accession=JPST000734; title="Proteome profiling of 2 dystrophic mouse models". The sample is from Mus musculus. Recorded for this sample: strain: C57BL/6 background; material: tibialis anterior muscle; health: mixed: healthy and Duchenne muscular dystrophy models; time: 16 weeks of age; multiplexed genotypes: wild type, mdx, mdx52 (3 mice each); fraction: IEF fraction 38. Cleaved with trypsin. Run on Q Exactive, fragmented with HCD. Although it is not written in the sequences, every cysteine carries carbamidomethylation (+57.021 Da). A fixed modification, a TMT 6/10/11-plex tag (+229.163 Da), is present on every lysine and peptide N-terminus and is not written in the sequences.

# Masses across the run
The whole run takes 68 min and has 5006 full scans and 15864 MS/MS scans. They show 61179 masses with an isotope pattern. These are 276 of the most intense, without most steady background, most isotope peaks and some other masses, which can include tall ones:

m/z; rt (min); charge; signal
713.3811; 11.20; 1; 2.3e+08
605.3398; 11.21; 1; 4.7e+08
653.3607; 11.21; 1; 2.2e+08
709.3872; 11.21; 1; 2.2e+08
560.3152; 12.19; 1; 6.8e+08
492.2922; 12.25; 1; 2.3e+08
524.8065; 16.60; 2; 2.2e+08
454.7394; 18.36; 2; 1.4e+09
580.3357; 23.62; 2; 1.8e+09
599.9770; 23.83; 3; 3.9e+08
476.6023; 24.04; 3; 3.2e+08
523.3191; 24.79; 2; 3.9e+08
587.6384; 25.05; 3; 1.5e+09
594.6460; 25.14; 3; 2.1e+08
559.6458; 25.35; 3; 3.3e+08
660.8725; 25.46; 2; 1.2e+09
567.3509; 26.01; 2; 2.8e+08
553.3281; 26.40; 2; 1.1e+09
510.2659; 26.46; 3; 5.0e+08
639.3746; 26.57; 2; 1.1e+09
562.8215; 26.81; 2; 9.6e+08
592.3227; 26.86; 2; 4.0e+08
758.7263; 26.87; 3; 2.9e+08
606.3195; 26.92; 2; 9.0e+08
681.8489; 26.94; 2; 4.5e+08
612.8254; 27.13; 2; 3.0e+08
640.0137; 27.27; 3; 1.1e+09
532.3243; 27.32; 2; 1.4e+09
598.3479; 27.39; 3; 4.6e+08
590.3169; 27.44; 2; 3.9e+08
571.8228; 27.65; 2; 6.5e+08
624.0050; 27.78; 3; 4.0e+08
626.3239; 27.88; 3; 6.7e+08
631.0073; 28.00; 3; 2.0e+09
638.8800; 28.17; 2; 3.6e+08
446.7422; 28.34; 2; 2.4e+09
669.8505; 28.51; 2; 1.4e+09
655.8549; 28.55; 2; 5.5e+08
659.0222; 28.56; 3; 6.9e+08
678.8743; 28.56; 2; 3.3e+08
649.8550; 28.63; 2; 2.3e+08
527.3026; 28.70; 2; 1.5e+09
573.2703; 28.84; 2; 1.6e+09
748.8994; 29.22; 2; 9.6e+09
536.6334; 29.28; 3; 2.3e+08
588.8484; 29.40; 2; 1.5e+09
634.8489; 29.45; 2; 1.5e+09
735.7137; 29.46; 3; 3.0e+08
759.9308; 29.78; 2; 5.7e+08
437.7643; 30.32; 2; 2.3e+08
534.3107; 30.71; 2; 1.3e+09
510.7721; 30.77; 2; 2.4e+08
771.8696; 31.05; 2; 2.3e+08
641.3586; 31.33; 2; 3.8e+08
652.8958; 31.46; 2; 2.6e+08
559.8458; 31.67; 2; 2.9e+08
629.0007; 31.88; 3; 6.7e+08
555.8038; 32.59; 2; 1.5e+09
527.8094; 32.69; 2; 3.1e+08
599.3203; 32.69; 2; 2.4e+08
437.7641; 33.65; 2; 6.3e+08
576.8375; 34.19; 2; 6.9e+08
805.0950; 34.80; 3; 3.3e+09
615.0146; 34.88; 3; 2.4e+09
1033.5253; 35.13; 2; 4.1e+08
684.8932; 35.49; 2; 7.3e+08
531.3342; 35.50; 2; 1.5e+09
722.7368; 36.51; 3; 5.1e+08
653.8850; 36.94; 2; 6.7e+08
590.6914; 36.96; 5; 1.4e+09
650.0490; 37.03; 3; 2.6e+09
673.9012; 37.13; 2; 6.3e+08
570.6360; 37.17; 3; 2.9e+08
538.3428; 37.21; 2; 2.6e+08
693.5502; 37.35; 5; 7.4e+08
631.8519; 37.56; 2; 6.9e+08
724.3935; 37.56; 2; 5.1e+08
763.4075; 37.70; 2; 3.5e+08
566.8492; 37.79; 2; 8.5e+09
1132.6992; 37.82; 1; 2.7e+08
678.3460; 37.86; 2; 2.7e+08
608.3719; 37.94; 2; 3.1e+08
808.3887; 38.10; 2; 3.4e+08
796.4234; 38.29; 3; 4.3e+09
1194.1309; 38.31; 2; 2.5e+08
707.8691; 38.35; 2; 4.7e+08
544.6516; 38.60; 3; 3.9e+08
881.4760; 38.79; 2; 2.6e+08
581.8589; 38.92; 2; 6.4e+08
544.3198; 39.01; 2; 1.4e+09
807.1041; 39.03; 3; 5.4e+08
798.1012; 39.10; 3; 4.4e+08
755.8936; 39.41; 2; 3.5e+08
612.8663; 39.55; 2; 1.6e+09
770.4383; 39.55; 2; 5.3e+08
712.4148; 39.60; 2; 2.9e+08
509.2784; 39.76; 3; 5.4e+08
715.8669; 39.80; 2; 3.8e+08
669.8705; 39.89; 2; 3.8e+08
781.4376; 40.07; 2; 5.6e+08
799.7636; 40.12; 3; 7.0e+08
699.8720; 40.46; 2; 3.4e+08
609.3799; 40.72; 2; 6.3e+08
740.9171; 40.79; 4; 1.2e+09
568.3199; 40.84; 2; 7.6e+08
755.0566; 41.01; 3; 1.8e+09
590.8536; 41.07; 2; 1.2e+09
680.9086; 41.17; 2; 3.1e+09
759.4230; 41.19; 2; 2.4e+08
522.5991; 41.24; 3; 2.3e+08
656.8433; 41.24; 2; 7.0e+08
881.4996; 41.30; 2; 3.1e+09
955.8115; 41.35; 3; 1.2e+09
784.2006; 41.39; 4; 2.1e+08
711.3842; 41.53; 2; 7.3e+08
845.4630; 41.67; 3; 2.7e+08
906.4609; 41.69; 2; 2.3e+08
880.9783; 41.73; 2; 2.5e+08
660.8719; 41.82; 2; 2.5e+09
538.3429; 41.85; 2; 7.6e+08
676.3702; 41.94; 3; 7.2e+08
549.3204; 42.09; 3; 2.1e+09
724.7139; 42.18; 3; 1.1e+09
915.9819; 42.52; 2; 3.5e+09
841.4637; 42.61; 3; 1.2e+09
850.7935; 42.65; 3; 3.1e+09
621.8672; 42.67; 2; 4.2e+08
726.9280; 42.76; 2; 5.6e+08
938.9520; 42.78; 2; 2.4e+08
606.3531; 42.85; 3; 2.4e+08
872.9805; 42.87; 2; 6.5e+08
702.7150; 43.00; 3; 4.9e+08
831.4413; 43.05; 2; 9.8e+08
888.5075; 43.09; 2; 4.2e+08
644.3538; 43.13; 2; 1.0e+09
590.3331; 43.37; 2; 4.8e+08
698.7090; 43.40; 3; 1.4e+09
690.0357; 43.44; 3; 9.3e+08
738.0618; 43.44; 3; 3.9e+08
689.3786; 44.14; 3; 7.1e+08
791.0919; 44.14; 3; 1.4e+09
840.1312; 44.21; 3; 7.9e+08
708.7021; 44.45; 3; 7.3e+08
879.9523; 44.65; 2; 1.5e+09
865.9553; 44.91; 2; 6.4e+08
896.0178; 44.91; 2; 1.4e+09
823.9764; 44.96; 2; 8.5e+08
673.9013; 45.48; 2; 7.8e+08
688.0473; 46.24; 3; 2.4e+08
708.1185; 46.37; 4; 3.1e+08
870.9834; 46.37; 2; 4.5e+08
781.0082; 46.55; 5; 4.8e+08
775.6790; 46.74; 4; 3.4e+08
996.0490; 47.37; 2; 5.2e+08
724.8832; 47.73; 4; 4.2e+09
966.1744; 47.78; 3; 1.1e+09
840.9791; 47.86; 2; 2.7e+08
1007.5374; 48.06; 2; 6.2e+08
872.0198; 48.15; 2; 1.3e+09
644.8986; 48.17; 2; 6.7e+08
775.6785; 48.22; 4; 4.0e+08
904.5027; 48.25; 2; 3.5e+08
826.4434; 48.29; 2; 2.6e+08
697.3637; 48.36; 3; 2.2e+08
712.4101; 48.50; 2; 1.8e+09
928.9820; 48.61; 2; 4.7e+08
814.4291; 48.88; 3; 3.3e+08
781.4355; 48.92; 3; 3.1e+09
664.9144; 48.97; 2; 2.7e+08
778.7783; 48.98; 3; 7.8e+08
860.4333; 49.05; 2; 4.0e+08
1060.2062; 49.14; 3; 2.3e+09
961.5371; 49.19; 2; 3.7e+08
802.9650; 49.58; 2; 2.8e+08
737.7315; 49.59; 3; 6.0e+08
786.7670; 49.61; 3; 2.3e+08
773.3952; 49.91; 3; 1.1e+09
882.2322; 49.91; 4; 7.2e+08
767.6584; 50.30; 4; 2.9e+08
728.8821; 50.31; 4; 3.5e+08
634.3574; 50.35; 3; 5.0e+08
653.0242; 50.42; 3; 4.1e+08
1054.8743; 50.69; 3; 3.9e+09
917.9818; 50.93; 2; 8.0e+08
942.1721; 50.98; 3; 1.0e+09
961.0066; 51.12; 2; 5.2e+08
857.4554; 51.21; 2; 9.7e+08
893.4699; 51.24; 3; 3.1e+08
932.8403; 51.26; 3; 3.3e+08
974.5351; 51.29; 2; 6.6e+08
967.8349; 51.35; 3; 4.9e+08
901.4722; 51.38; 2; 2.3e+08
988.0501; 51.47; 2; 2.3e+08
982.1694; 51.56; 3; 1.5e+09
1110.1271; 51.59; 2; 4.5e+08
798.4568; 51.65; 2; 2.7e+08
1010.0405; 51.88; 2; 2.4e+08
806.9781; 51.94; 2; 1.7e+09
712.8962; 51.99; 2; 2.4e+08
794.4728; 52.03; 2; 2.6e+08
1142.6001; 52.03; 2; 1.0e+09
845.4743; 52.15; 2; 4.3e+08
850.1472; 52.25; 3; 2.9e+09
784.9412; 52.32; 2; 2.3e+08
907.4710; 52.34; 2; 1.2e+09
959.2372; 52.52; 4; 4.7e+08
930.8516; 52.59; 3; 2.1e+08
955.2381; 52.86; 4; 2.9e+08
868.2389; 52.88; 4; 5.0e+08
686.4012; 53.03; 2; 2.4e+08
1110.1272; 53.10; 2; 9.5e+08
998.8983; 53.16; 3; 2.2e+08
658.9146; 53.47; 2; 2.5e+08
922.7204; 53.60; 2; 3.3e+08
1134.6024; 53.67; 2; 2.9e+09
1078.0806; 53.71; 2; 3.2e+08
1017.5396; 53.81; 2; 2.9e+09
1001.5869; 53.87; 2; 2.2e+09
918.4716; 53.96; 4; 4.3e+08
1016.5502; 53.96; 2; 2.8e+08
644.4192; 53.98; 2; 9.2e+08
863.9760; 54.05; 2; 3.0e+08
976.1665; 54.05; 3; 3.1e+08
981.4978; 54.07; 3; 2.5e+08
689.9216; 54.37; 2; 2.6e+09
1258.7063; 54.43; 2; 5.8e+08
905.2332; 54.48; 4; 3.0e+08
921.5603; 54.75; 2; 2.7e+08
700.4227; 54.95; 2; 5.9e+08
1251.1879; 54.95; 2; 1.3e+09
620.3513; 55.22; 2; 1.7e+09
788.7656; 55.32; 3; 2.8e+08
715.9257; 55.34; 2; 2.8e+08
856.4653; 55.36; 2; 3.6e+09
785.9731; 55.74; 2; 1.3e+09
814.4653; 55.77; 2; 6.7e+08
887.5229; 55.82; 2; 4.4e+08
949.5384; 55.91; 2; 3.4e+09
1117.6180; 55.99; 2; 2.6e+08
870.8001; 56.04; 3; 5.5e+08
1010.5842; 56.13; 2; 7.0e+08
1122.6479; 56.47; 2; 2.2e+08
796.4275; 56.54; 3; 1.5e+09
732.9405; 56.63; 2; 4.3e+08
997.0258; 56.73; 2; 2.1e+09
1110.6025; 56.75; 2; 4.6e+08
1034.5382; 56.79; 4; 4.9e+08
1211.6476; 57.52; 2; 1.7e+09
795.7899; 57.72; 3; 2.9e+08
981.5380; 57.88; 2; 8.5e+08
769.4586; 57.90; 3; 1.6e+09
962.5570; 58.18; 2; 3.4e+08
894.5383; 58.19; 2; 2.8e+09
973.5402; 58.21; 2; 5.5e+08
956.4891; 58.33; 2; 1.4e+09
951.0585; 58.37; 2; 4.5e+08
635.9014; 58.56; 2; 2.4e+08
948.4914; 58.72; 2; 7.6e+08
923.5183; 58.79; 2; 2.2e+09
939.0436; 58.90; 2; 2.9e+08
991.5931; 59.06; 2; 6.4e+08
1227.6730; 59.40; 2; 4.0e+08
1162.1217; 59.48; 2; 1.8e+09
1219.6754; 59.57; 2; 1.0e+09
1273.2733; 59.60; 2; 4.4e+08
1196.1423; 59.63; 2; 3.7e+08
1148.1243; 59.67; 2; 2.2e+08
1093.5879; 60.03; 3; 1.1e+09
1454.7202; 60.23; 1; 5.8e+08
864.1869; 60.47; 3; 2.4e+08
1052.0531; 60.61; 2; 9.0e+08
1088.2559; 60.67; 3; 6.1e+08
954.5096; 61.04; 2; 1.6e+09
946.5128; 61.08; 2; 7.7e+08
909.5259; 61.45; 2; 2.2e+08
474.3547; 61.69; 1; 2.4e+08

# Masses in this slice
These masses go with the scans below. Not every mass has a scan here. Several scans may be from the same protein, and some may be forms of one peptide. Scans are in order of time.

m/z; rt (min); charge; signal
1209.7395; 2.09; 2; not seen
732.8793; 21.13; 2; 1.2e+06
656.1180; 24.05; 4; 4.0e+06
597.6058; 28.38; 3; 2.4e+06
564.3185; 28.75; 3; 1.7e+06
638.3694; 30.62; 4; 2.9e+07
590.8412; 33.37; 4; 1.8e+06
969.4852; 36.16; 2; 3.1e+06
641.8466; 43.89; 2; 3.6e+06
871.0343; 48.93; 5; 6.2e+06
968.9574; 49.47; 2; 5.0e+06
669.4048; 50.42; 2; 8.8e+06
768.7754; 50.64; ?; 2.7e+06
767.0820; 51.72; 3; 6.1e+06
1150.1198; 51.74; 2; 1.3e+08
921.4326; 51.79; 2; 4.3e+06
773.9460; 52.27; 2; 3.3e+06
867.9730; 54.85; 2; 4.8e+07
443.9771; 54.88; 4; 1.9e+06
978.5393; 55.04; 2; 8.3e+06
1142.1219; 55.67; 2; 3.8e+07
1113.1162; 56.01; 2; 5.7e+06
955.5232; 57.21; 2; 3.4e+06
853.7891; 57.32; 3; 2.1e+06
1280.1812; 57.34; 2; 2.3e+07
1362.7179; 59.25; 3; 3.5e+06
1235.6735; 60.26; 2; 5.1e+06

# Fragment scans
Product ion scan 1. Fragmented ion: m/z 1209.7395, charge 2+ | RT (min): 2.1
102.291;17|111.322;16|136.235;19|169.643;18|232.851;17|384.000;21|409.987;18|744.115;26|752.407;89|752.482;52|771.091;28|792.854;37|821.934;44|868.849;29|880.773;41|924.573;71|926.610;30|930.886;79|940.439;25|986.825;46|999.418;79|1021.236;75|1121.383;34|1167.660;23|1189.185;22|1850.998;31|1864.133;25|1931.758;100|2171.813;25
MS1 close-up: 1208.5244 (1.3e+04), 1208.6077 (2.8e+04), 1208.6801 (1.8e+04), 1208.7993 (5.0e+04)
Match: no peptide assigned

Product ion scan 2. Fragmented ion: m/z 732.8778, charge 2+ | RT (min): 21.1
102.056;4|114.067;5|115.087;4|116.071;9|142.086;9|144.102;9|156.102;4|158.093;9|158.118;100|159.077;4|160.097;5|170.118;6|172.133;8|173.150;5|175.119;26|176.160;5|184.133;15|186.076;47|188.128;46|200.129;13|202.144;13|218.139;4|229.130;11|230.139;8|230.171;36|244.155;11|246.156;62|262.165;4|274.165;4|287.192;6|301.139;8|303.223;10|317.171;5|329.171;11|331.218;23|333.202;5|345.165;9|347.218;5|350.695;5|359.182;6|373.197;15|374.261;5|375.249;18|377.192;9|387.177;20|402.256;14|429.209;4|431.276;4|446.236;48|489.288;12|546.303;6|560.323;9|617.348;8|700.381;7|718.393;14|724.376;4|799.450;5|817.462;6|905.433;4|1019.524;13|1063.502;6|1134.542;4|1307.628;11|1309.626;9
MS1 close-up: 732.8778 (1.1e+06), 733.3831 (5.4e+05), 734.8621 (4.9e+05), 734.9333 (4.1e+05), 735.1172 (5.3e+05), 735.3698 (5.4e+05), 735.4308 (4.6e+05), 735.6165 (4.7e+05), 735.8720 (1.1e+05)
Match: TASAGTVSDAEAR, 0.99
Protein: Ras association (RalGDS/AF-6) and pleckstrin homology domains 1 (Raph1, F2Z3U3)
Annotated peaks: {"Imm-E": 102.056, "y1-NH3": 158.093, "y1": 175.119, "y2-NH3": 229.130, "intact tag": 230.171, "y2": 246.156, "a1": 303.223, "b1": 331.218, "a2": 374.261, "b2": 402.256, "y4-NH3": 429.209, "y4": 446.236, "b3": 489.288, "b4": 560.323, "b5": 617.348, "b6-H2O": 700.381, "b6": 718.393, "b7-H2O": 799.450, "b7": 817.462, "y9": 905.433, "b9": 1019.524, "y11": 1063.502, "y12": 1134.542}

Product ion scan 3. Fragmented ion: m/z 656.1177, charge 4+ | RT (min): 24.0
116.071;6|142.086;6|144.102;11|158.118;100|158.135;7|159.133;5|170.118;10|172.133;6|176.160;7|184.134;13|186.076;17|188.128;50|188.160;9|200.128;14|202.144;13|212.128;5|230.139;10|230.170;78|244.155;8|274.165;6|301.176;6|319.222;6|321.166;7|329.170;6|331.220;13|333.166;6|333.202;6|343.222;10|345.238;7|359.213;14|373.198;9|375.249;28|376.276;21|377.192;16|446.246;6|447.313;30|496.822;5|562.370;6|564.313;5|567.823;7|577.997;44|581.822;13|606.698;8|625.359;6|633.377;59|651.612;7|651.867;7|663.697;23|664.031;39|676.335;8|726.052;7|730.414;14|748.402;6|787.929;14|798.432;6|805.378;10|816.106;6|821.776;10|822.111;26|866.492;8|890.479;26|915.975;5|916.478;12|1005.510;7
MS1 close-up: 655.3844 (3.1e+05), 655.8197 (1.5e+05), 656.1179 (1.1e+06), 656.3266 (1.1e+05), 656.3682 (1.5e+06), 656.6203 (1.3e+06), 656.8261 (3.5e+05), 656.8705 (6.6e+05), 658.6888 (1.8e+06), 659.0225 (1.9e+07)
Match: ESTEEKPKDAADGEAK, 0.99
Protein: Brain acid soluble protein 1 (Basp1, Q91XV3)
Annotated peaks: {"intact tag": 230.170, "a1": 331.220, "b1": 359.213, "y1": 376.276, "b2": 446.246, "y2": 447.313, "b9^3": 577.997, "b6^2": 581.822, "b11^3": 625.359, "y4": 633.377, "prec-H2O^4": 651.612, "prec-NH3^4": 651.867, "b12^3": 663.697, "b12^3+i": 664.031, "b4": 676.335, "y10^2": 730.414, "y5": 748.402, "b5": 805.378, "b9^2": 866.492, "y7": 890.479, "y8": 1005.510}

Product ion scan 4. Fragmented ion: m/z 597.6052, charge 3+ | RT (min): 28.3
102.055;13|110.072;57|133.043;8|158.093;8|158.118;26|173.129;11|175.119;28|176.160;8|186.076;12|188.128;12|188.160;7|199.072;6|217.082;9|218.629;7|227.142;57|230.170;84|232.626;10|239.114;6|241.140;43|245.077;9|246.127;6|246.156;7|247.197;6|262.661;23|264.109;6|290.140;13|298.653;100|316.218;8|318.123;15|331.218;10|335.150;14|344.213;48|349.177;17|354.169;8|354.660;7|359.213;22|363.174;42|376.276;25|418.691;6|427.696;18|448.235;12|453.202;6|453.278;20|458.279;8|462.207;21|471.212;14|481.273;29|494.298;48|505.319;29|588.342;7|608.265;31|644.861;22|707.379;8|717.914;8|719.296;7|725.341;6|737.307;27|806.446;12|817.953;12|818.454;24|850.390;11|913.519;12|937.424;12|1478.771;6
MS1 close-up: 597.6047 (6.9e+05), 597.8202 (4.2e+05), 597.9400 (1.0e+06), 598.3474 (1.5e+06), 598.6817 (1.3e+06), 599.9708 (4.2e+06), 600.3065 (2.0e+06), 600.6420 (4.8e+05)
Match: NHDEESLECLCR, 0.99
Protein: Eukaryotic translation initiation factor 4 gamma 1 (Eif4g1, Q6NZJ6) (or a close relative)
Annotated peaks: {"Imm-E": 102.055, "Imm-H": 110.072, "Imm-C(cam)": 133.043, "y1-NH3": 158.093, "y1": 175.119, "int(ES-H2O)": 199.072, "int(ES)": 217.082, "intact tag": 230.170, "b2-NH3^2": 232.626, "b2^2": 241.140, "int(DE)": 245.077, "b3-NH3^2": 290.140, "b3^2": 298.653, "a1": 316.218, "y2-NH3": 318.123, "y2": 335.150, "b1": 344.213, "b4-H2O^2": 354.169, "b4-NH3^2": 354.660, "b4^2": 363.174, "b5-H2O^2": 418.691, "b5^2": 427.696, "y3": 448.235, "a2": 453.278, "b6-H2O^2": 462.207, "b6^2": 471.212, "b2": 481.273, "y4": 608.265, "y5-H2O": 719.296, "b4": 725.341, "y5": 737.307, "y6": 850.390, "y7": 937.424}

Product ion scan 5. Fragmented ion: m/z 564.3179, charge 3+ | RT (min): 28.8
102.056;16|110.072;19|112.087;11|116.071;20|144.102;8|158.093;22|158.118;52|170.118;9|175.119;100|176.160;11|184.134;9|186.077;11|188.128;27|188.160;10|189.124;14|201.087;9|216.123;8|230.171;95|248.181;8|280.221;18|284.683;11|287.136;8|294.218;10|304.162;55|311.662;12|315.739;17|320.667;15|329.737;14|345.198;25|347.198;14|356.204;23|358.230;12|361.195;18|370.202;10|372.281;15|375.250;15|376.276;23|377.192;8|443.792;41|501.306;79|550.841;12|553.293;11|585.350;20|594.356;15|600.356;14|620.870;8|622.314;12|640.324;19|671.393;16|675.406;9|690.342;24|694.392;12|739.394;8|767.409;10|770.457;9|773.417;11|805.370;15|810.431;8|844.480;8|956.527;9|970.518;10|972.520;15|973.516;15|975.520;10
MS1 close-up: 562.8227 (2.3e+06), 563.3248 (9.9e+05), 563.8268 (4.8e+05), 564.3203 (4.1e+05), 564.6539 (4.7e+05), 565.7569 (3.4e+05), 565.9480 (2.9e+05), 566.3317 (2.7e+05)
Match: KALDDVSAEER, 0.99
Protein: Obscurin (Obscn, A2AAJ9)
Annotated peaks: {"Imm-E": 102.056, "Imm-R-NH3": 112.087, "y1-NH3": 158.093, "y1": 175.119, "intact tag": 230.171, "y2-NH3": 287.136, "b1^2": 294.218, "y2": 304.162, "b2^2": 329.737, "b4^2": 443.792, "b5^2": 501.306, "b6^2": 550.841, "b7-H2O^2": 585.350, "b7^2": 594.356, "b8-H2O^2": 620.870, "y6": 690.342, "b9^2": 694.392, "y7": 805.370}

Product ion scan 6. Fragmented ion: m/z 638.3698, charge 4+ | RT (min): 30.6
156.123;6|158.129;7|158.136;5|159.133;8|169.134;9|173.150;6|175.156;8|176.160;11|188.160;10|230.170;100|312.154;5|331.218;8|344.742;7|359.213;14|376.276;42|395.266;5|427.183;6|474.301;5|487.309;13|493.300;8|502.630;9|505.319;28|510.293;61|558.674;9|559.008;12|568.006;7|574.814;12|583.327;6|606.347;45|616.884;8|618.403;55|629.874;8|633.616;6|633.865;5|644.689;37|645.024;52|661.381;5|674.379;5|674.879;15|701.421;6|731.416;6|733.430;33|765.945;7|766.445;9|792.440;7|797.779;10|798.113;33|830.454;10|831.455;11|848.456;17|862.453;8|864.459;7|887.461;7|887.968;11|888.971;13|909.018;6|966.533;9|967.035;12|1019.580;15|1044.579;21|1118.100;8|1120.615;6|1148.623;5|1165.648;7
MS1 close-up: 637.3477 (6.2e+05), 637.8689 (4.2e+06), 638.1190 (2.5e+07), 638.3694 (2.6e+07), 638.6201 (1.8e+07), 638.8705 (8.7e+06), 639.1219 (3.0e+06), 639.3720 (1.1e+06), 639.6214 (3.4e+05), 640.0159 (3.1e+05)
Match: EKTSDEKPVDDIEK as its M+1 isotope, 0.99
Protein: Large ribosomal subunit protein uL1m (Mrpl1, Q99N96)
Annotated peaks: {"intact tag": 230.170, "int(PVD)": 312.154, "a1": 331.218, "b1": 359.213, "y1": 376.276, "int(PVDD)": 427.183, "y2-H2O": 487.309, "b7^3": 502.630, "y2": 505.319, "b5^2": 510.293, "b9^3": 568.006, "b6^2": 574.814, "b10^3": 606.347, "y3": 618.403, "prec-H2O^4": 633.616, "prec-NH3^4": 633.865, "b11^3": 644.689, "b11^3+i": 645.024, "y8^2": 701.421, "y4": 733.430, "y9^2": 765.945, "y9^2+i": 766.445, "y5-H2O": 830.454, "y5-H2O+i": 831.455, "y5": 848.456, "b10^2": 909.018, "b11^2": 966.533, "b11^2+i": 967.035, "b5": 1019.580, "y7": 1044.579, "b6": 1148.623}

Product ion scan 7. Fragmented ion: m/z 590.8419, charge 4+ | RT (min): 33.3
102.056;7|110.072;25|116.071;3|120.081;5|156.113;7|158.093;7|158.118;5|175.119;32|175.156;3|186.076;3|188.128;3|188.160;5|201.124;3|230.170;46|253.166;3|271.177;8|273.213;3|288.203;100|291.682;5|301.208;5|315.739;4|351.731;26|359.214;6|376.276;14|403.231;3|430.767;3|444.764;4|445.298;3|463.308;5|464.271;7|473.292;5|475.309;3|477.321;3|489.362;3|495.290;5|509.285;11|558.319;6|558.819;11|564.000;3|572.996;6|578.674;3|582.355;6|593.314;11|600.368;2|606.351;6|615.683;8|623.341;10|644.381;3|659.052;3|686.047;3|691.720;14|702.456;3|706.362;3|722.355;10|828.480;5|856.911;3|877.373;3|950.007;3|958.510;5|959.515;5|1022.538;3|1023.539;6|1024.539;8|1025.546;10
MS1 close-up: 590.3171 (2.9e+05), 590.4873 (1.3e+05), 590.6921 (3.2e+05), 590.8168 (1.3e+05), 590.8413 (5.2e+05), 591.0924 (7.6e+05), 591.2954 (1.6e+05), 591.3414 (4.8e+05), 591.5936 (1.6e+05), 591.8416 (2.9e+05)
Match: KDGEEIDKNQIN(deam)IR, 0.99
Protein: Myosin-binding protein C, slow-type (Mybpc1, Q6P6L5)
Annotated peaks: {"Imm-E": 102.056, "y1-NH3": 158.093, "y1": 175.119, "intact tag": 230.170, "y2-NH3": 271.177, "y2": 288.203, "b2^2": 351.731, "y3": 403.231, "b4^2": 444.764, "int(DK-CO)": 445.298, "int(DK)": 473.292, "b5^2": 509.285, "b9^3": 572.996, "int(KNQ)": 600.368, "b10^3": 615.683, "b7^2": 623.341, "b12^3": 691.720, "b2": 702.456}

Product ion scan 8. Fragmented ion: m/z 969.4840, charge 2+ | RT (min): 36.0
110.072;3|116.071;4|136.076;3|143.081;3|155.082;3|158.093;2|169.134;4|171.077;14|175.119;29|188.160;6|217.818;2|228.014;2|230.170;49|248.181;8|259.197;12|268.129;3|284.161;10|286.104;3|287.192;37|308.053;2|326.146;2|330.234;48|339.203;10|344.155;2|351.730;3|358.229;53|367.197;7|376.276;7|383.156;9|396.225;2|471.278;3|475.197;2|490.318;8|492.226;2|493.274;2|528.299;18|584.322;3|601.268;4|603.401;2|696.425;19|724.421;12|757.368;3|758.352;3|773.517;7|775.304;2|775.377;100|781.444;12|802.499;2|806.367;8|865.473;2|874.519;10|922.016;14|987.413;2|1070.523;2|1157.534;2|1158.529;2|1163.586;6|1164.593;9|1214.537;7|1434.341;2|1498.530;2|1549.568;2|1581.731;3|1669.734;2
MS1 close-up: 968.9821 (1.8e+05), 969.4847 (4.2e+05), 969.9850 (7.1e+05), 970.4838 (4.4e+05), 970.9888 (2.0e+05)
Match: GAP(ox)GPVGPP(ox)GDP(ox)GLMGER, 0.70
Protein: Collagen alpha-1(VI) chain (Col6a1, Q04857), if the peptide is right
Annotated peaks: {"int(P(ox)G-CO)": 143.081, "int(GP)": 155.082, "y1-NH3": 158.093, "int(P(ox)G)": 171.077, "y1": 175.119, "intact tag": 230.170, "a1": 259.197, "int(P(ox)GP)": 268.129, "int(P(ox)GL)": 284.161, "int(P(ox)GD)": 286.104, "b1": 287.192, "a2": 330.234, "y3-NH3": 344.155, "b2": 358.229, "int(P(ox)GPV)": 367.197, "int(PP(ox)GD)": 383.156, "b3": 471.278, "y4-NH3": 475.197, "y4": 492.226, "b4": 528.299, "int(P(ox)GLMGE)": 601.268, "a6": 696.425, "b6": 724.421, "y7-H2O": 757.368, "y7-NH3": 758.352, "y7": 775.377, "b7": 781.444, "y11": 1157.534, "y11+i": 1158.529, "b11": 1163.586, "b11+i": 1164.593, "y12": 1214.537}

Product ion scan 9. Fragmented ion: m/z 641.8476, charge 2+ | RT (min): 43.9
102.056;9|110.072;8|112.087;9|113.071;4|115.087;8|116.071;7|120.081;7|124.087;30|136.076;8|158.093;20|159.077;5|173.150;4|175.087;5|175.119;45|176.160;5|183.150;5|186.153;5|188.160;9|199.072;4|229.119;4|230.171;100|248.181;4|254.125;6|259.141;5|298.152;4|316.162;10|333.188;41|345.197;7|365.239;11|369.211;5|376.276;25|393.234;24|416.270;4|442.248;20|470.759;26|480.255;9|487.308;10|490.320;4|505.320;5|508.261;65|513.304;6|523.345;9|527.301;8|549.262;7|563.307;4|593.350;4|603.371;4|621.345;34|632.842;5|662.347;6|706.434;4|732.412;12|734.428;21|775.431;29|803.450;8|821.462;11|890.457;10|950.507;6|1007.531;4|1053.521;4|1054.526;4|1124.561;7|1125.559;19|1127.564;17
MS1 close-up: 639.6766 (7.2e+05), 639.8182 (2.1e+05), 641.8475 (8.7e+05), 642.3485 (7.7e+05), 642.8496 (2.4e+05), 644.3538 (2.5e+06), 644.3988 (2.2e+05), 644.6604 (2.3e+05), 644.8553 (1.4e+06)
Match: YDLLSEGTR, 0.99
Protein: Obscurin (Obscn, A2AAJ9)
Annotated peaks: {"Imm-E": 102.056, "Imm-R-NH3": 112.087, "Imm-Y": 136.076, "y1-NH3": 158.093, "int(GT)": 159.077, "y1": 175.119, "int(DL)": 229.119, "intact tag": 230.171, "y2-NH3": 259.141, "y3-NH3": 316.162, "y3": 333.188, "a1": 365.239, "b1": 393.234, "b2": 508.261, "y5": 549.262, "a3": 593.350, "b3": 621.345, "prec-H2O^2": 632.842, "y6": 662.347, "a4": 706.434, "b4": 734.428, "y7": 775.431, "b5-H2O": 803.450, "b5": 821.462, "y8": 890.457, "b6": 950.507, "b7": 1007.531}

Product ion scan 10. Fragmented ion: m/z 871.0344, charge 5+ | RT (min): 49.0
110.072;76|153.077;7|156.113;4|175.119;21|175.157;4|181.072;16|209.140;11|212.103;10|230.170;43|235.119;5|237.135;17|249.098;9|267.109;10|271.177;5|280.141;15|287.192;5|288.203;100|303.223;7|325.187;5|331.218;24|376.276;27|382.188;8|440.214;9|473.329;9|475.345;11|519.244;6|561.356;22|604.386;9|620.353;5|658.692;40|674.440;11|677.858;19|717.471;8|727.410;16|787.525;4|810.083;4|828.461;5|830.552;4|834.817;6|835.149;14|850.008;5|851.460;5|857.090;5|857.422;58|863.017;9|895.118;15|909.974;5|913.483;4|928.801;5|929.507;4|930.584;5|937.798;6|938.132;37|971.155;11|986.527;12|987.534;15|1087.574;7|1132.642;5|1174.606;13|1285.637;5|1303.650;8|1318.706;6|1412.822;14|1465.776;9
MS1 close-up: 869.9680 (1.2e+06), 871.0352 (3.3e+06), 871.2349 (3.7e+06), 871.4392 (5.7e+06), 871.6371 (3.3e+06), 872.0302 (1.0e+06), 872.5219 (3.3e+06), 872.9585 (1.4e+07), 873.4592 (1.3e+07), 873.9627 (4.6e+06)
Match: CEVTYKDKFDSCSFDLEVHESTGTTPNIDIR, 0.99
Protein: Myosin-binding protein C, slow-type (Mybpc1, Q6P6L5)
Annotated peaks: {"Imm-H": 110.072, "y1": 175.119, "int(VH-CO)": 209.140, "int(PN)": 212.103, "intact tag": 230.170, "int(VH)": 237.135, "int(HE-H2O)": 249.098, "int(HE)": 267.109, "y2-NH3": 271.177, "y2": 288.203, "int(PNI)": 325.187, "int(PNID)": 440.214, "b2": 519.244, "b10^3": 658.692, "b7^2": 677.858, "y6": 727.410, "y7": 828.461, "int(KDK)": 830.552, "b15^3": 857.422, "b16^3": 895.118, "y8": 929.507, "b17^3": 938.132, "b18^3": 971.155, "y9": 986.527, "b10^2": 987.534, "y10": 1087.574, "y11": 1174.606, "b15^2": 1285.637, "y12": 1303.650}

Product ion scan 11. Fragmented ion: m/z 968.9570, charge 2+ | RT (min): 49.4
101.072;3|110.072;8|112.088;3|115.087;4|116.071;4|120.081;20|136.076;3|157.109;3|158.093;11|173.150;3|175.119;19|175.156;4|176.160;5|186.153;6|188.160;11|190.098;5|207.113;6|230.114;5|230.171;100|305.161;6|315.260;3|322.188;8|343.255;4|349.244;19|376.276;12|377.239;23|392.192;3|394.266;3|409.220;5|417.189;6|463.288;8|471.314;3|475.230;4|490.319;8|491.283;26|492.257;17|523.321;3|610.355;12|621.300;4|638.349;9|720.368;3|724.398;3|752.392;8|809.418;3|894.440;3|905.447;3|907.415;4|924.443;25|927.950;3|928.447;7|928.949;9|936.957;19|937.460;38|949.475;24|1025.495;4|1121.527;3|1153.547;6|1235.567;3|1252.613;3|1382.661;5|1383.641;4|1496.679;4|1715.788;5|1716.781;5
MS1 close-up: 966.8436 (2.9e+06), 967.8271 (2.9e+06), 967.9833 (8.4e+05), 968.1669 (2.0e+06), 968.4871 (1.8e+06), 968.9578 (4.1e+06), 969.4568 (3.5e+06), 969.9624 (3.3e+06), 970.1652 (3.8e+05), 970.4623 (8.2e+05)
Match: FNFNGDTQVEM(ox)SFR, 0.99
Protein: Sorbin and SH3 domain containing 1 (Sorbs1, A0A668KL65)
Annotated peaks: {"Imm-Q": 101.072, "Imm-R-NH3": 112.088, "Imm-F": 120.081, "y1-H2O": 157.109, "y1-NH3": 158.093, "y1": 175.119, "intact tag": 230.171, "y2-NH3": 305.161, "y2": 322.188, "a1": 349.244, "b1": 377.239, "y3-NH3": 392.192, "y3": 409.220, "a2": 463.288, "b2": 491.283, "y4-CH4SO": 492.257, "a3": 610.355, "y5-CH4SO": 621.300, "b3": 638.349, "y6-CH4SO": 720.368, "a4": 724.398, "b4": 752.392, "b5": 809.418, "b6-NH3": 907.415, "b6": 924.443, "prec-CH4SO^2": 936.957, "prec-CH4SO^2+i": 937.460, "y8-CH4SO": 949.475, "b7": 1025.495, "y10-CH4SO": 1121.527, "b8": 1153.547, "y11-CH4SO": 1235.567, "b9": 1252.613, "y13-CH4SO": 1496.679}

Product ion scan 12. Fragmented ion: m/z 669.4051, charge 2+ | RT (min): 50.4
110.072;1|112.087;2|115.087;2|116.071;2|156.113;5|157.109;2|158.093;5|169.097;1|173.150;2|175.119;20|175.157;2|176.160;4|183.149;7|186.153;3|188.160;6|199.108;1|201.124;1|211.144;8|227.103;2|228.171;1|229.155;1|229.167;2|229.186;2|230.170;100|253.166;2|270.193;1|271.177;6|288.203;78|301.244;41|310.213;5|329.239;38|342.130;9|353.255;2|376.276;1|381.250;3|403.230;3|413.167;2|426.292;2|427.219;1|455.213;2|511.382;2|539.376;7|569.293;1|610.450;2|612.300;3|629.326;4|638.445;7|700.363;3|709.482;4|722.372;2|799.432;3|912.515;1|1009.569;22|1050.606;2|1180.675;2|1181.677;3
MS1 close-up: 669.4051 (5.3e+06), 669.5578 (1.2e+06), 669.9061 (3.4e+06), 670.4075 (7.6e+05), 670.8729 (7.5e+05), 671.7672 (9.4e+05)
Match: VPLVAPEDLR, 0.99
Protein: Protein arginine N-methyltransferase 5 (Prmt5, Q8CIG8)
Annotated peaks: {"Imm-R-NH3": 112.087, "y1-H2O": 157.109, "y1-NH3": 158.093, "int(AP)": 169.097, "y1": 175.119, "int(PL-CO)": 183.149, "int(PE-CO)": 199.108, "int(PL)": 211.144, "int(PE)": 227.103, "intact tag": 230.170, "y2-H2O": 270.193, "y2-NH3": 271.177, "y2": 288.203, "a1": 301.244, "int(PLV)": 310.213, "b1": 329.239, "int(PED)": 342.130, "int(PLVA)": 381.250, "y3": 403.230, "int(APED)": 413.167, "b2": 426.292, "int(PEDL)": 455.213, "a3": 511.382, "b3": 539.376, "a4": 610.450, "y5-NH3": 612.300, "y5": 629.326, "b4": 638.445, "y6": 700.363, "b5": 709.482, "y7": 799.432, "y8": 912.515, "y9": 1009.569, "b8": 1050.606}

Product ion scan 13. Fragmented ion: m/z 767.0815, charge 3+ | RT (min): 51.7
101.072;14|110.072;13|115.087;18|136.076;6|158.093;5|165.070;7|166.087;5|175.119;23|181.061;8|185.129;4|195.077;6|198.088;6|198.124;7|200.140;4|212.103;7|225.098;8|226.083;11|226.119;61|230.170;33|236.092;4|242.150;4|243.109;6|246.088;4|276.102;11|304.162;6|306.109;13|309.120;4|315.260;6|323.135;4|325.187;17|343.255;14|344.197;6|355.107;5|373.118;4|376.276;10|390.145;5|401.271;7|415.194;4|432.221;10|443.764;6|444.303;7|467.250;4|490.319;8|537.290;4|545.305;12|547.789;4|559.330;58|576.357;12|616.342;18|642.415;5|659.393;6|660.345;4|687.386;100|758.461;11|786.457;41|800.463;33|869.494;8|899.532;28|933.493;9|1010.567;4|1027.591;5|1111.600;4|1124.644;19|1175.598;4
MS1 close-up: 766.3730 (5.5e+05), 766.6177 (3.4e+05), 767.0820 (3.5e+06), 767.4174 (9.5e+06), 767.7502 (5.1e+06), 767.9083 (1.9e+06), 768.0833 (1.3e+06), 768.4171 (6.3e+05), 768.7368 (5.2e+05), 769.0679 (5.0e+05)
Match: LTDQVM(ox)QNPQVLAALQER, 0.99
Protein: Nucleosome assembly protein 1-like 4 (Nap1l4, Q78ZA7)
Annotated peaks: {"Imm-Q": 101.072, "y1-NH3": 158.093, "y1": 175.119, "int(LA)": 185.129, "int(PQ-CO)": 198.124, "int(NP)": 212.103, "int(PQ)": 226.119, "intact tag": 230.170, "int(LQ)": 242.150, "int(QN)": 243.109, "int(M(ox)Q)": 276.102, "y2": 304.162, "a1": 315.260, "int(PQV)": 325.187, "b1": 343.255, "y6^2": 344.197, "int(M(ox)QN)": 390.145, "y3-NH3": 415.194, "y3": 432.221, "b2": 444.303, "y4": 545.305, "b3": 559.330, "y5": 616.342, "a4": 659.393, "b4": 687.386, "a5": 758.461, "b5": 786.457, "y7": 800.463, "b6-CH4SO": 869.494, "y8": 899.532, "b6": 933.493, "y9-NH3": 1010.567, "y9": 1027.591, "b8-CH4SO": 1111.600, "y10": 1124.644, "b8": 1175.598}

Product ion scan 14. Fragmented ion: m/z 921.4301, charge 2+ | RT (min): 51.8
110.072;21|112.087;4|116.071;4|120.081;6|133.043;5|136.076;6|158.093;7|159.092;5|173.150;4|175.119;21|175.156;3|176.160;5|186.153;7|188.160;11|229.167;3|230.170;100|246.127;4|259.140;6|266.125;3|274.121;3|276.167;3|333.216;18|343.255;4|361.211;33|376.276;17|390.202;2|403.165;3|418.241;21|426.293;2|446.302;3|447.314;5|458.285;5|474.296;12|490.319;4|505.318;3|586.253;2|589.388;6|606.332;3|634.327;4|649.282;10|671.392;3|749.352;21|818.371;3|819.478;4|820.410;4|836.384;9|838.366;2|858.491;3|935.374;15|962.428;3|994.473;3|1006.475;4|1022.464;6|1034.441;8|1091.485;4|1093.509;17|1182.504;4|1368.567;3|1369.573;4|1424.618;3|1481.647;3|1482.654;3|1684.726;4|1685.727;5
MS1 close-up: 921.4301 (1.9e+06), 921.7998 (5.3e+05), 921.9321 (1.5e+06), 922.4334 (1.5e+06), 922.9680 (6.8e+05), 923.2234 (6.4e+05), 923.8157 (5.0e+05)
Match: MLCDSWCIEAATR, 0.99
Protein: Very long-chain specific acyl-CoA dehydrogenase, mitochondrial (Acadvl, P50544)
Annotated peaks: {"Imm-R-NH3": 112.087, "Imm-C(cam)": 133.043, "y1-NH3": 158.093, "Imm-W": 159.092, "y1": 175.119, "intact tag": 230.170, "int(LC-CO)": 246.127, "y2-NH3": 259.140, "int(LC)": 274.121, "y2": 276.167, "a1": 333.216, "b1": 361.211, "int(CIE)": 403.165, "y4": 418.241, "a2": 446.302, "b2": 474.296, "a3": 606.332, "b3": 634.327, "b4": 749.352, "b5-H2O": 818.371, "b5": 836.384, "a6": 994.473, "y8": 1006.475, "b6": 1022.464, "y9": 1093.509, "b7": 1182.504, "y11": 1368.567, "y11+i": 1369.573, "b9": 1424.618, "y12": 1481.647, "y12+i": 1482.654}

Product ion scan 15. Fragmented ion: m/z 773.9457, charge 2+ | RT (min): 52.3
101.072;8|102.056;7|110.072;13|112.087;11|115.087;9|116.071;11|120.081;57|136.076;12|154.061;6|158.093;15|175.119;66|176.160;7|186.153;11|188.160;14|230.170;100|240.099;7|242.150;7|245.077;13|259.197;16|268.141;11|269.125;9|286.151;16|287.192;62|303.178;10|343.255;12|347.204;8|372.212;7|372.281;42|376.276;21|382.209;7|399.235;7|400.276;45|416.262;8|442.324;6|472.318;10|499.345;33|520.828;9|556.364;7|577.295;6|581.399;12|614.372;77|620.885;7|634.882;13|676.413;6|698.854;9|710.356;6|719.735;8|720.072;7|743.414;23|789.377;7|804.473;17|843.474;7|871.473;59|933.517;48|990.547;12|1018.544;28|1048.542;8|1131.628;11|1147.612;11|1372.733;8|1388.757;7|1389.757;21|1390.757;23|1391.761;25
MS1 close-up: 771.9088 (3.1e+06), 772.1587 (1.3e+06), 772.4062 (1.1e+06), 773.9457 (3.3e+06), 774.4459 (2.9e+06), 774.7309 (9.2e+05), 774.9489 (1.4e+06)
Match: GIVN(deam)EQFLLQR, 0.99
Protein: Very long-chain specific acyl-CoA dehydrogenase, mitochondrial (Acadvl, P50544)
Annotated peaks: {"Imm-Q": 101.072, "Imm-E": 102.056, "Imm-R-NH3": 112.087, "Imm-F": 120.081, "y1-NH3": 158.093, "y1": 175.119, "intact tag": 230.170, "int(LQ)": 242.150, "int(N(deam)E)": 245.077, "a1": 259.197, "y2-NH3": 286.151, "b1": 287.192, "y2": 303.178, "a2": 372.281, "y3-NH3": 399.235, "b2": 400.276, "y3": 416.262, "b3": 499.345, "b4": 614.372, "y5": 676.413, "b5": 743.414, "y6": 804.473, "a6": 843.474, "b6": 871.473, "y7": 933.517, "a7": 990.547, "b7": 1018.544, "y8": 1048.542, "b8": 1131.628, "y9": 1147.612}

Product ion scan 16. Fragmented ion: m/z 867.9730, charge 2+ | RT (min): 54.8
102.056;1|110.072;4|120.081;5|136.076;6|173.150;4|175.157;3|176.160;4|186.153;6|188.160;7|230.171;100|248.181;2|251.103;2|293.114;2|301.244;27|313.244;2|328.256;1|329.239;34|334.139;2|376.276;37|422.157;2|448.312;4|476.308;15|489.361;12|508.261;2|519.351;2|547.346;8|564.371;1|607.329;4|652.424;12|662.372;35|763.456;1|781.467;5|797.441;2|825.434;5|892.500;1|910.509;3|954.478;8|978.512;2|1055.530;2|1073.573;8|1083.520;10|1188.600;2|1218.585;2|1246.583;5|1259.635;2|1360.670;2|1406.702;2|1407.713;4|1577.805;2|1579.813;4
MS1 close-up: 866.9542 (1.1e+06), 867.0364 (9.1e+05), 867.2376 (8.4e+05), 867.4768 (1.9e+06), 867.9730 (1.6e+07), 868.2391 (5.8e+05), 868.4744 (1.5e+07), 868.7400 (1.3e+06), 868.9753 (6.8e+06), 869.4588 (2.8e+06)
Match: VFADYEEYIK, 0.99
Protein: Glycogen phosphorylase, muscle form (Pygm, Q9WUB3)
Annotated peaks: {"Imm-E": 102.056, "Imm-F": 120.081, "Imm-Y": 136.076, "intact tag": 230.171, "int(YE)": 293.114, "a1": 301.244, "b1": 329.239, "int(FAD)": 334.139, "y1": 376.276, "int(YEE)": 422.157, "a2": 448.312, "b2": 476.308, "y2": 489.361, "a3": 519.351, "b3": 547.346, "y3": 652.424, "b4": 662.372, "y4-H2O": 763.456, "y4": 781.467, "a5": 797.441, "b5": 825.434, "y5-H2O": 892.500, "y5": 910.509, "b6": 954.478, "a7": 1055.530, "y6": 1073.573, "b7": 1083.520, "y7": 1188.600, "a8": 1218.585, "b8": 1246.583, "y8": 1259.635, "y9": 1406.702, "y9+i": 1407.713}

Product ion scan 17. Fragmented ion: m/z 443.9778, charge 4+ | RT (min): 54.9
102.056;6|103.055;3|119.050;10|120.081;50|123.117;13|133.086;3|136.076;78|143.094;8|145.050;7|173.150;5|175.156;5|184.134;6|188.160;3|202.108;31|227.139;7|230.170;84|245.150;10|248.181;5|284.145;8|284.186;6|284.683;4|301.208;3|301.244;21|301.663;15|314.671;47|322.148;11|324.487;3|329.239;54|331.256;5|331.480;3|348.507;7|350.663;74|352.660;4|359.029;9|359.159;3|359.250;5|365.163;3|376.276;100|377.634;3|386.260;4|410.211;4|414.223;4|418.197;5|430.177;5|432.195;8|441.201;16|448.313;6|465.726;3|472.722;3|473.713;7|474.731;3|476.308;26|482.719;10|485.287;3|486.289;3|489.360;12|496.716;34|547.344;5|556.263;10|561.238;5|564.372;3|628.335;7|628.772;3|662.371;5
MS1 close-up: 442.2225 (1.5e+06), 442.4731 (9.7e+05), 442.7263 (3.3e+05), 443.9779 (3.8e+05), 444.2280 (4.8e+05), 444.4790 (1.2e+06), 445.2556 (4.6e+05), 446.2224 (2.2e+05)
Match: unassigned

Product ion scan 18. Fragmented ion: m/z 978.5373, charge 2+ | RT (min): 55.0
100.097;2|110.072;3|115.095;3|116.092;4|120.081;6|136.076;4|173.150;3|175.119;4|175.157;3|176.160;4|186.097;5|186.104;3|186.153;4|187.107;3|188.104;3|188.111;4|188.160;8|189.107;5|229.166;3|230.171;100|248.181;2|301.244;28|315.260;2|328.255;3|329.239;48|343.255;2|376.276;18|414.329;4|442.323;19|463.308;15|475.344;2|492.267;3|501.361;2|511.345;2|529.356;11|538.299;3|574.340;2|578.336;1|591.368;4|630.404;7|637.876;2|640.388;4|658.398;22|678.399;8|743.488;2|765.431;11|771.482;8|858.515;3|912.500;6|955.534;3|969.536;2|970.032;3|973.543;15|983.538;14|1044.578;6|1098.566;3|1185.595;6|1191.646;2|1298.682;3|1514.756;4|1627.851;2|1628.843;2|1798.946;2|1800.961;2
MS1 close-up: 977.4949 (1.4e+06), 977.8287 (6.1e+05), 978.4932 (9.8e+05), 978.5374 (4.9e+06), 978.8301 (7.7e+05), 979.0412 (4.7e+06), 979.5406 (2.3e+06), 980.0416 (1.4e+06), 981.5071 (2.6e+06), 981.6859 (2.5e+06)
Match: VISELSDAFSSQSK, 0.99
Protein: Sorbin and SH3 domain containing 1 (Sorbs1, A0A668KL65)
Annotated peaks: {"Imm-F": 120.081, "intact tag": 230.171, "a1": 301.244, "b1": 329.239, "y1": 376.276, "a2": 414.329, "b2": 442.323, "y2": 463.308, "a3": 501.361, "b3-H2O": 511.345, "b3": 529.356, "y3-NH3": 574.340, "y3": 591.368, "a4": 630.404, "b4-H2O": 640.388, "b4": 658.398, "y4": 678.399, "a5": 743.488, "y5": 765.431, "b5": 771.482, "b6": 858.515, "y6": 912.500, "b7-H2O": 955.534, "prec-H2O^2": 969.536, "prec-NH3^2": 970.032, "b7": 973.543, "y7": 983.538, "b8": 1044.578, "y8": 1098.566, "y9": 1185.595, "b9": 1191.646, "y10": 1298.682, "y12": 1514.756, "y13": 1627.851, "y13+i": 1628.843}

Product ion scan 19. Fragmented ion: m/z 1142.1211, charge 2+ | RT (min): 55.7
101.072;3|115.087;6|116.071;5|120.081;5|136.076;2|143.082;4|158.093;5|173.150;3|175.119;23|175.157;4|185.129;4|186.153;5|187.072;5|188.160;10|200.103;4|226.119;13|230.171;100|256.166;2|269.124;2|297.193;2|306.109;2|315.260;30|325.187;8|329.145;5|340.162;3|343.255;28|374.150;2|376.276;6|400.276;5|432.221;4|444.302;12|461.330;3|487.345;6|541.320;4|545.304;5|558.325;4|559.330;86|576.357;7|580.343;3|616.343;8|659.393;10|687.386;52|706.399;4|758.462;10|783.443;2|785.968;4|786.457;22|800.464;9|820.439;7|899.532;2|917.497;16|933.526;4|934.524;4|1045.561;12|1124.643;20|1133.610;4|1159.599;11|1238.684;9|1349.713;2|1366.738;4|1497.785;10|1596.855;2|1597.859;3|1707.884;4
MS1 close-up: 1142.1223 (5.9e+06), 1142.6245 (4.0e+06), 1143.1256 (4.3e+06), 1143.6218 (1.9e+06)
Against scan 13, this peptide measures about 16.00 Da lighter. The peaks in common include that scan's b5, y1, y3, y4, y5, y7, y8 and y10. Moved by the same mass: that scan's b6 to 917.497, b8 to 1159.599.
Match: LTDQVMQNPQVLAALQER, 0.99
Protein: Nucleosome assembly protein 1-like 4 (Nap1l4, Q78ZA7)
Annotated peaks: {"Imm-Q": 101.072, "int(AA-CO)": 115.087, "int(AA)": 143.082, "y1-NH3": 158.093, "y1": 175.119, "int(LA)": 185.129, "int(PQ)": 226.119, "intact tag": 230.171, "int(LAA)": 256.166, "a1": 315.260, "int(PQV)": 325.187, "int(QNP)": 340.162, "b1": 343.255, "int(MQN)": 374.150, "y3": 432.221, "b2": 444.302, "b3-H2O": 541.320, "y4": 545.304, "b3": 559.330, "int(PQVLAA)": 580.343, "y5": 616.343, "a4": 659.393, "b4": 687.386, "a5": 758.462, "y7-NH3": 783.443, "b5": 786.457, "y7": 800.464, "y8": 899.532, "b6": 917.497, "b7": 1045.561, "y10": 1124.643, "prec-NH3^2": 1133.610, "b8": 1159.599, "y11": 1238.684, "y12-NH3": 1349.713, "y12": 1366.738, "y13": 1497.785, "b12": 1596.855, "b12+i": 1597.859, "y15-NH3": 1707.884}

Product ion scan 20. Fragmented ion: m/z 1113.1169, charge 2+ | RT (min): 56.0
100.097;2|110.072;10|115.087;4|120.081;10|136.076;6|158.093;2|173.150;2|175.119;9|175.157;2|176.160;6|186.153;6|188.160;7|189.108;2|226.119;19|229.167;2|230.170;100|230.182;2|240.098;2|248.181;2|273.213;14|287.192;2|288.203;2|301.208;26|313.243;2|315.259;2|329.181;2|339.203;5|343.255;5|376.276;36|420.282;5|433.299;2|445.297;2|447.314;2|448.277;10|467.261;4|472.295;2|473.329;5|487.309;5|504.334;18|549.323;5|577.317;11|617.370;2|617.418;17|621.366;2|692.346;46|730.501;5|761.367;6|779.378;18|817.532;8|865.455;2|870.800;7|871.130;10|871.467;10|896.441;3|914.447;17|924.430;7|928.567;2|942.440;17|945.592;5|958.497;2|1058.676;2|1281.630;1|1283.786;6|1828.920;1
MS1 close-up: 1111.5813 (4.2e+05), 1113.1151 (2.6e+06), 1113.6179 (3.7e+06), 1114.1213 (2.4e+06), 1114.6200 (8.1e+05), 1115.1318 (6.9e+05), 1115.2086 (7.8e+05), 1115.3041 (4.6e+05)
Match: AFEDSYPQLQSIIQK, 0.99
Protein: VPS35 endosomal protein-sorting factor-like (Vps35l, Q8BWQ6)
Annotated peaks: {"Imm-F": 120.081, "Imm-Y": 136.076, "int(PQ)": 226.119, "intact tag": 230.170, "a1": 273.213, "b1": 301.208, "int(LQS)": 329.181, "int(PQL)": 339.203, "y1": 376.276, "a2": 420.282, "b2": 448.277, "int(PQLQ)": 467.261, "y2-NH3": 487.309, "y2": 504.334, "a3": 549.323, "b3": 577.317, "y3": 617.418, "b4": 692.346, "y4": 730.501, "b5-H2O": 761.367, "b5": 779.378, "y5": 817.532, "a6": 914.447, "b6-H2O": 924.430, "y6-NH3": 928.567, "b6": 942.440, "y6": 945.592, "y7": 1058.676, "y9": 1283.786}

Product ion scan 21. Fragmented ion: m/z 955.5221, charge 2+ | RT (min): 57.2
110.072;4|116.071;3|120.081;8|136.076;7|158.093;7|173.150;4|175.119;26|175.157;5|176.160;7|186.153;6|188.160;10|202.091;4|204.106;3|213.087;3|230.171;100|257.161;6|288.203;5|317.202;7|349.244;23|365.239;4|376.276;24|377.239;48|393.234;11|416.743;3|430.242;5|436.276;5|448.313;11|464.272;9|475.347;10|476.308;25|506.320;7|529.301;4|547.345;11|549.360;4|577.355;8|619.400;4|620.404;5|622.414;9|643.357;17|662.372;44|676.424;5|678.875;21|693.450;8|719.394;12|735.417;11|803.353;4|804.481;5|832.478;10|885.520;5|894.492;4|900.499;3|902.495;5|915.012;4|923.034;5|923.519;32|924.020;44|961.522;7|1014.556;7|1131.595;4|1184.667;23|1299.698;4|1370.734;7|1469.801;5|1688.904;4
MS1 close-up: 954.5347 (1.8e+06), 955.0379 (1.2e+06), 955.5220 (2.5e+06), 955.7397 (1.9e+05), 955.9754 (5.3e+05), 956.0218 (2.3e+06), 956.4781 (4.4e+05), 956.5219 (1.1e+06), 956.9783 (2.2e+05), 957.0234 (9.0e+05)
Match: FVAN(deam)GIETSIQM(ox)VVR, 0.99
Protein: Obscurin (Obscn, A2AAJ9)
Annotated peaks: {"Imm-F": 120.081, "y1-NH3": 158.093, "y1": 175.119, "intact tag": 230.171, "y2-NH3": 257.161, "a1": 349.244, "b1": 377.239, "a2": 448.313, "b2": 476.308, "b3": 547.345, "b4": 662.372, "b5": 719.394, "a6": 804.481, "b6": 832.478, "y8-CH4SO": 885.520, "prec-CH4SO^2": 923.519, "prec-CH4SO^2+i": 924.020, "b7": 961.522, "y9-CH4SO": 1014.556, "b9-H2O": 1131.595, "y11-CH4SO": 1184.667, "y12-CH4SO": 1299.698, "y13-CH4SO": 1370.734, "y14-CH4SO": 1469.801}

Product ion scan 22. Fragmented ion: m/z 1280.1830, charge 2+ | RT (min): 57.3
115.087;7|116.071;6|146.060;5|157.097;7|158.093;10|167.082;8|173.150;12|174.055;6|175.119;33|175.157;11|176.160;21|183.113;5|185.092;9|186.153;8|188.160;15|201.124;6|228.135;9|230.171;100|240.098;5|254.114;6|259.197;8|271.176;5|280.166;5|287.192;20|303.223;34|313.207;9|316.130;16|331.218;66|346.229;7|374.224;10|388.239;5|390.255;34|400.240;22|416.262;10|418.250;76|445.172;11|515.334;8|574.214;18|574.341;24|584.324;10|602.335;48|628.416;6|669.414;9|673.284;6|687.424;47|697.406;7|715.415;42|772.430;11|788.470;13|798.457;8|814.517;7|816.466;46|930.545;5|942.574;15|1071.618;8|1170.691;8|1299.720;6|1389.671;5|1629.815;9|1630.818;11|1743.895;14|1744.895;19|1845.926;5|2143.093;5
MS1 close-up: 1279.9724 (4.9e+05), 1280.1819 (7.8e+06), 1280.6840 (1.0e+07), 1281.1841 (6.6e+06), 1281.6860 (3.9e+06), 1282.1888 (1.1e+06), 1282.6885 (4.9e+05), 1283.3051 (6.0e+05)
Match: TSPSLTPW(diox)EEVEQVSLVQIR, 0.85
Protein: Obscurin (Obscn, A2AAJ9)
Annotated peaks: {"int(SP-CO)": 157.097, "y1-NH3": 158.093, "int(SP-H2O)": 167.082, "y1": 175.119, "int(SL-H2O)": 183.113, "int(SP)": 185.092, "int(SL)": 201.124, "int(QV)": 228.135, "intact tag": 230.171, "y2-NH3": 271.176, "a1": 303.223, "int(PW(diox))": 316.130, "b1": 331.218, "a2": 390.255, "b2-H2O": 400.240, "y3": 416.262, "b2": 418.250, "int(PW(diox)E)": 445.172, "y4": 515.334, "int(PW(diox)EE)": 574.214, "a4": 574.341, "b4-H2O": 584.324, "b4": 602.335, "y5": 628.416, "int(PW(diox)EEV)": 673.284, "a5": 687.424, "b5-H2O": 697.406, "b5": 715.415, "a6": 788.470, "b6-H2O": 798.457, "y7": 814.517, "b6": 816.466, "y8": 942.574, "y9": 1071.618, "y10": 1170.691, "y11": 1299.720, "b10": 1389.671, "y13-NH3": 1629.815, "y13-NH3+i": 1630.818, "y14": 1743.895, "y14+i": 1744.895}

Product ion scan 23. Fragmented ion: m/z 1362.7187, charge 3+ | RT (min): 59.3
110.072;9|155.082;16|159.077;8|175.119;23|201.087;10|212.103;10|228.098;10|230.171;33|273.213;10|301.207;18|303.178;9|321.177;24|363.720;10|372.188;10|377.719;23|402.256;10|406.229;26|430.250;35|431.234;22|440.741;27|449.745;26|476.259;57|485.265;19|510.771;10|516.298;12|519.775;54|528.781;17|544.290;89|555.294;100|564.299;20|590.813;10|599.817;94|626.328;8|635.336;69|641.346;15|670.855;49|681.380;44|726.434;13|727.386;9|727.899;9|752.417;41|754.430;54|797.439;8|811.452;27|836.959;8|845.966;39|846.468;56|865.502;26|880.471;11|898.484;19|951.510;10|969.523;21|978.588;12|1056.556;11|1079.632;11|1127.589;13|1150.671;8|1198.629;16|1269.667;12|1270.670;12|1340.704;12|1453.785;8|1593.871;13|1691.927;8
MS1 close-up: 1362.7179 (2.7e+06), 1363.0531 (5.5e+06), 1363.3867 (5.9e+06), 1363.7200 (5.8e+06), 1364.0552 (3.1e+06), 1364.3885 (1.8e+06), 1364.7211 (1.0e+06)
Match: AENPLGSASAAAALVVDSDAEVAGPPGTSTATLLAHLQQR, 0.99
Protein: Obscurin (Obscn, A2AAJ9)
Annotated peaks: {"Imm-H": 110.072, "int(GP)": 155.082, "int(SA)": 159.077, "y1": 175.119, "int(AE)": 201.087, "int(NP)": 212.103, "intact tag": 230.171, "a1": 273.213, "b1": 301.207, "y2": 303.178, "a2": 402.256, "b2": 430.250, "y3": 431.234, "a3": 516.298, "b3": 544.290, "b4": 641.346, "y5": 681.380, "a5": 726.434, "y6": 752.417, "b5": 754.430, "y15^2": 797.439, "b6": 811.452, "y16-H2O^2": 836.959, "y16^2": 845.966, "y16^2+i": 846.468, "y7": 865.502, "b7-H2O": 880.471, "b7": 898.484, "b8-H2O": 951.510, "b8": 969.523, "y8": 978.588, "b9": 1056.556, "y9": 1079.632, "b10": 1127.589, "y10": 1150.671, "b11": 1198.629, "b12": 1269.667, "b12+i": 1270.670, "b13": 1340.704, "b14": 1453.785, "y15": 1593.871}

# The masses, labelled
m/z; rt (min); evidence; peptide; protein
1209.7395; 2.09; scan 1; unknown; -
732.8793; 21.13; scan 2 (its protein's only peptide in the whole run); TASAGTVSDAEAR; Raph1 (rests on one peptide)
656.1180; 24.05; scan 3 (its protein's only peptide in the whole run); ESTEEKPKDAADGEAK; Basp1 (rests on one peptide)
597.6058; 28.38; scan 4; NHDEESLECLCR; Eif4g1 (or a close relative)
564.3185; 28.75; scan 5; KALDDVSAEER; Obscn
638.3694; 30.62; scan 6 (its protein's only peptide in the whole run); EKTSDEKPVDDIEK as its M+1 isotope; Mrpl1 (rests on one peptide)
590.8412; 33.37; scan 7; KDGEEIDKNQIN(deam)IR; Mybpc1
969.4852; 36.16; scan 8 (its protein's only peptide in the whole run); GAP(ox)GPVGPP(ox)GDP(ox)GLMGER (uncertain); Col6a1, if the peptide is right (rests on one peptide)
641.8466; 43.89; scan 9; YDLLSEGTR; Obscn
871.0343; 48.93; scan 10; CEVTYKDKFDSCSFDLEVHESTGTTPNIDIR; Mybpc1
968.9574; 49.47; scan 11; FNFNGDTQVEM(ox)SFR; Sorbs1
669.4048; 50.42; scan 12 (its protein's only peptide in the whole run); VPLVAPEDLR; Prmt5 (rests on one peptide)
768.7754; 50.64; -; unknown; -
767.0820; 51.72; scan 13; LTDQVM(ox)QNPQVLAALQER; Nap1l4
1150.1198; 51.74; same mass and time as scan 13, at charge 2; LTDQVM(ox)QNPQVLAALQER; Nap1l4
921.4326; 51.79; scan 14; MLCDSWCIEAATR; Acadvl
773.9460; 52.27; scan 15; GIVN(deam)EQFLLQR; Acadvl
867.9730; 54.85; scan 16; VFADYEEYIK; Pygm
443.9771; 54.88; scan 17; unknown; -
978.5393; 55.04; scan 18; VISELSDAFSSQSK; Sorbs1
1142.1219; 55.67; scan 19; LTDQVMQNPQVLAALQER; Nap1l4
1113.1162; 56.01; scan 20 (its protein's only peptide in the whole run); AFEDSYPQLQSIIQK; Vps35l (rests on one peptide)
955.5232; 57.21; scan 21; FVAN(deam)GIETSIQM(ox)VVR; Obscn
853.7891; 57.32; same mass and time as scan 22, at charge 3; TSPSLTPW(diox)EEVEQVSLVQIR; Obscn
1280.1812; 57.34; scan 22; TSPSLTPW(diox)EEVEQVSLVQIR; Obscn
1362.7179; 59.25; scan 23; AENPLGSASAAAALVVDSDAEVAGPPGTSTATLLAHLQQR; Obscn
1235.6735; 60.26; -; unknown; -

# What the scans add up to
- Scans 5, 9, 21, 22 and 23: 5 peptides of Obscurin (Obscn, A2AAJ9). These scans cover residues 185-224, 682-696, 3083-3093, 3304-3312 and 8181-8200 of its 8886 residues.
- Scans 7 and 10: 2 peptides of Myosin-binding protein C, slow-type (Mybpc1, Q6P6L5). These scans cover residues 143-173 and 858-871 of its 1124 residues.
- Scans 11 and 18: 2 peptides of Sorbin and SH3 domain containing 1 (Sorbs1, A0A668KL65). These scans cover residues 552-565 and 774-787 of its 1005 residues.
- Scans 14 and 15: 2 peptides of Very long-chain specific acyl-CoA dehydrogenase, mitochondrial (Acadvl, P50544). These scans cover residues 558-568 and 602-614 of its 656 residues.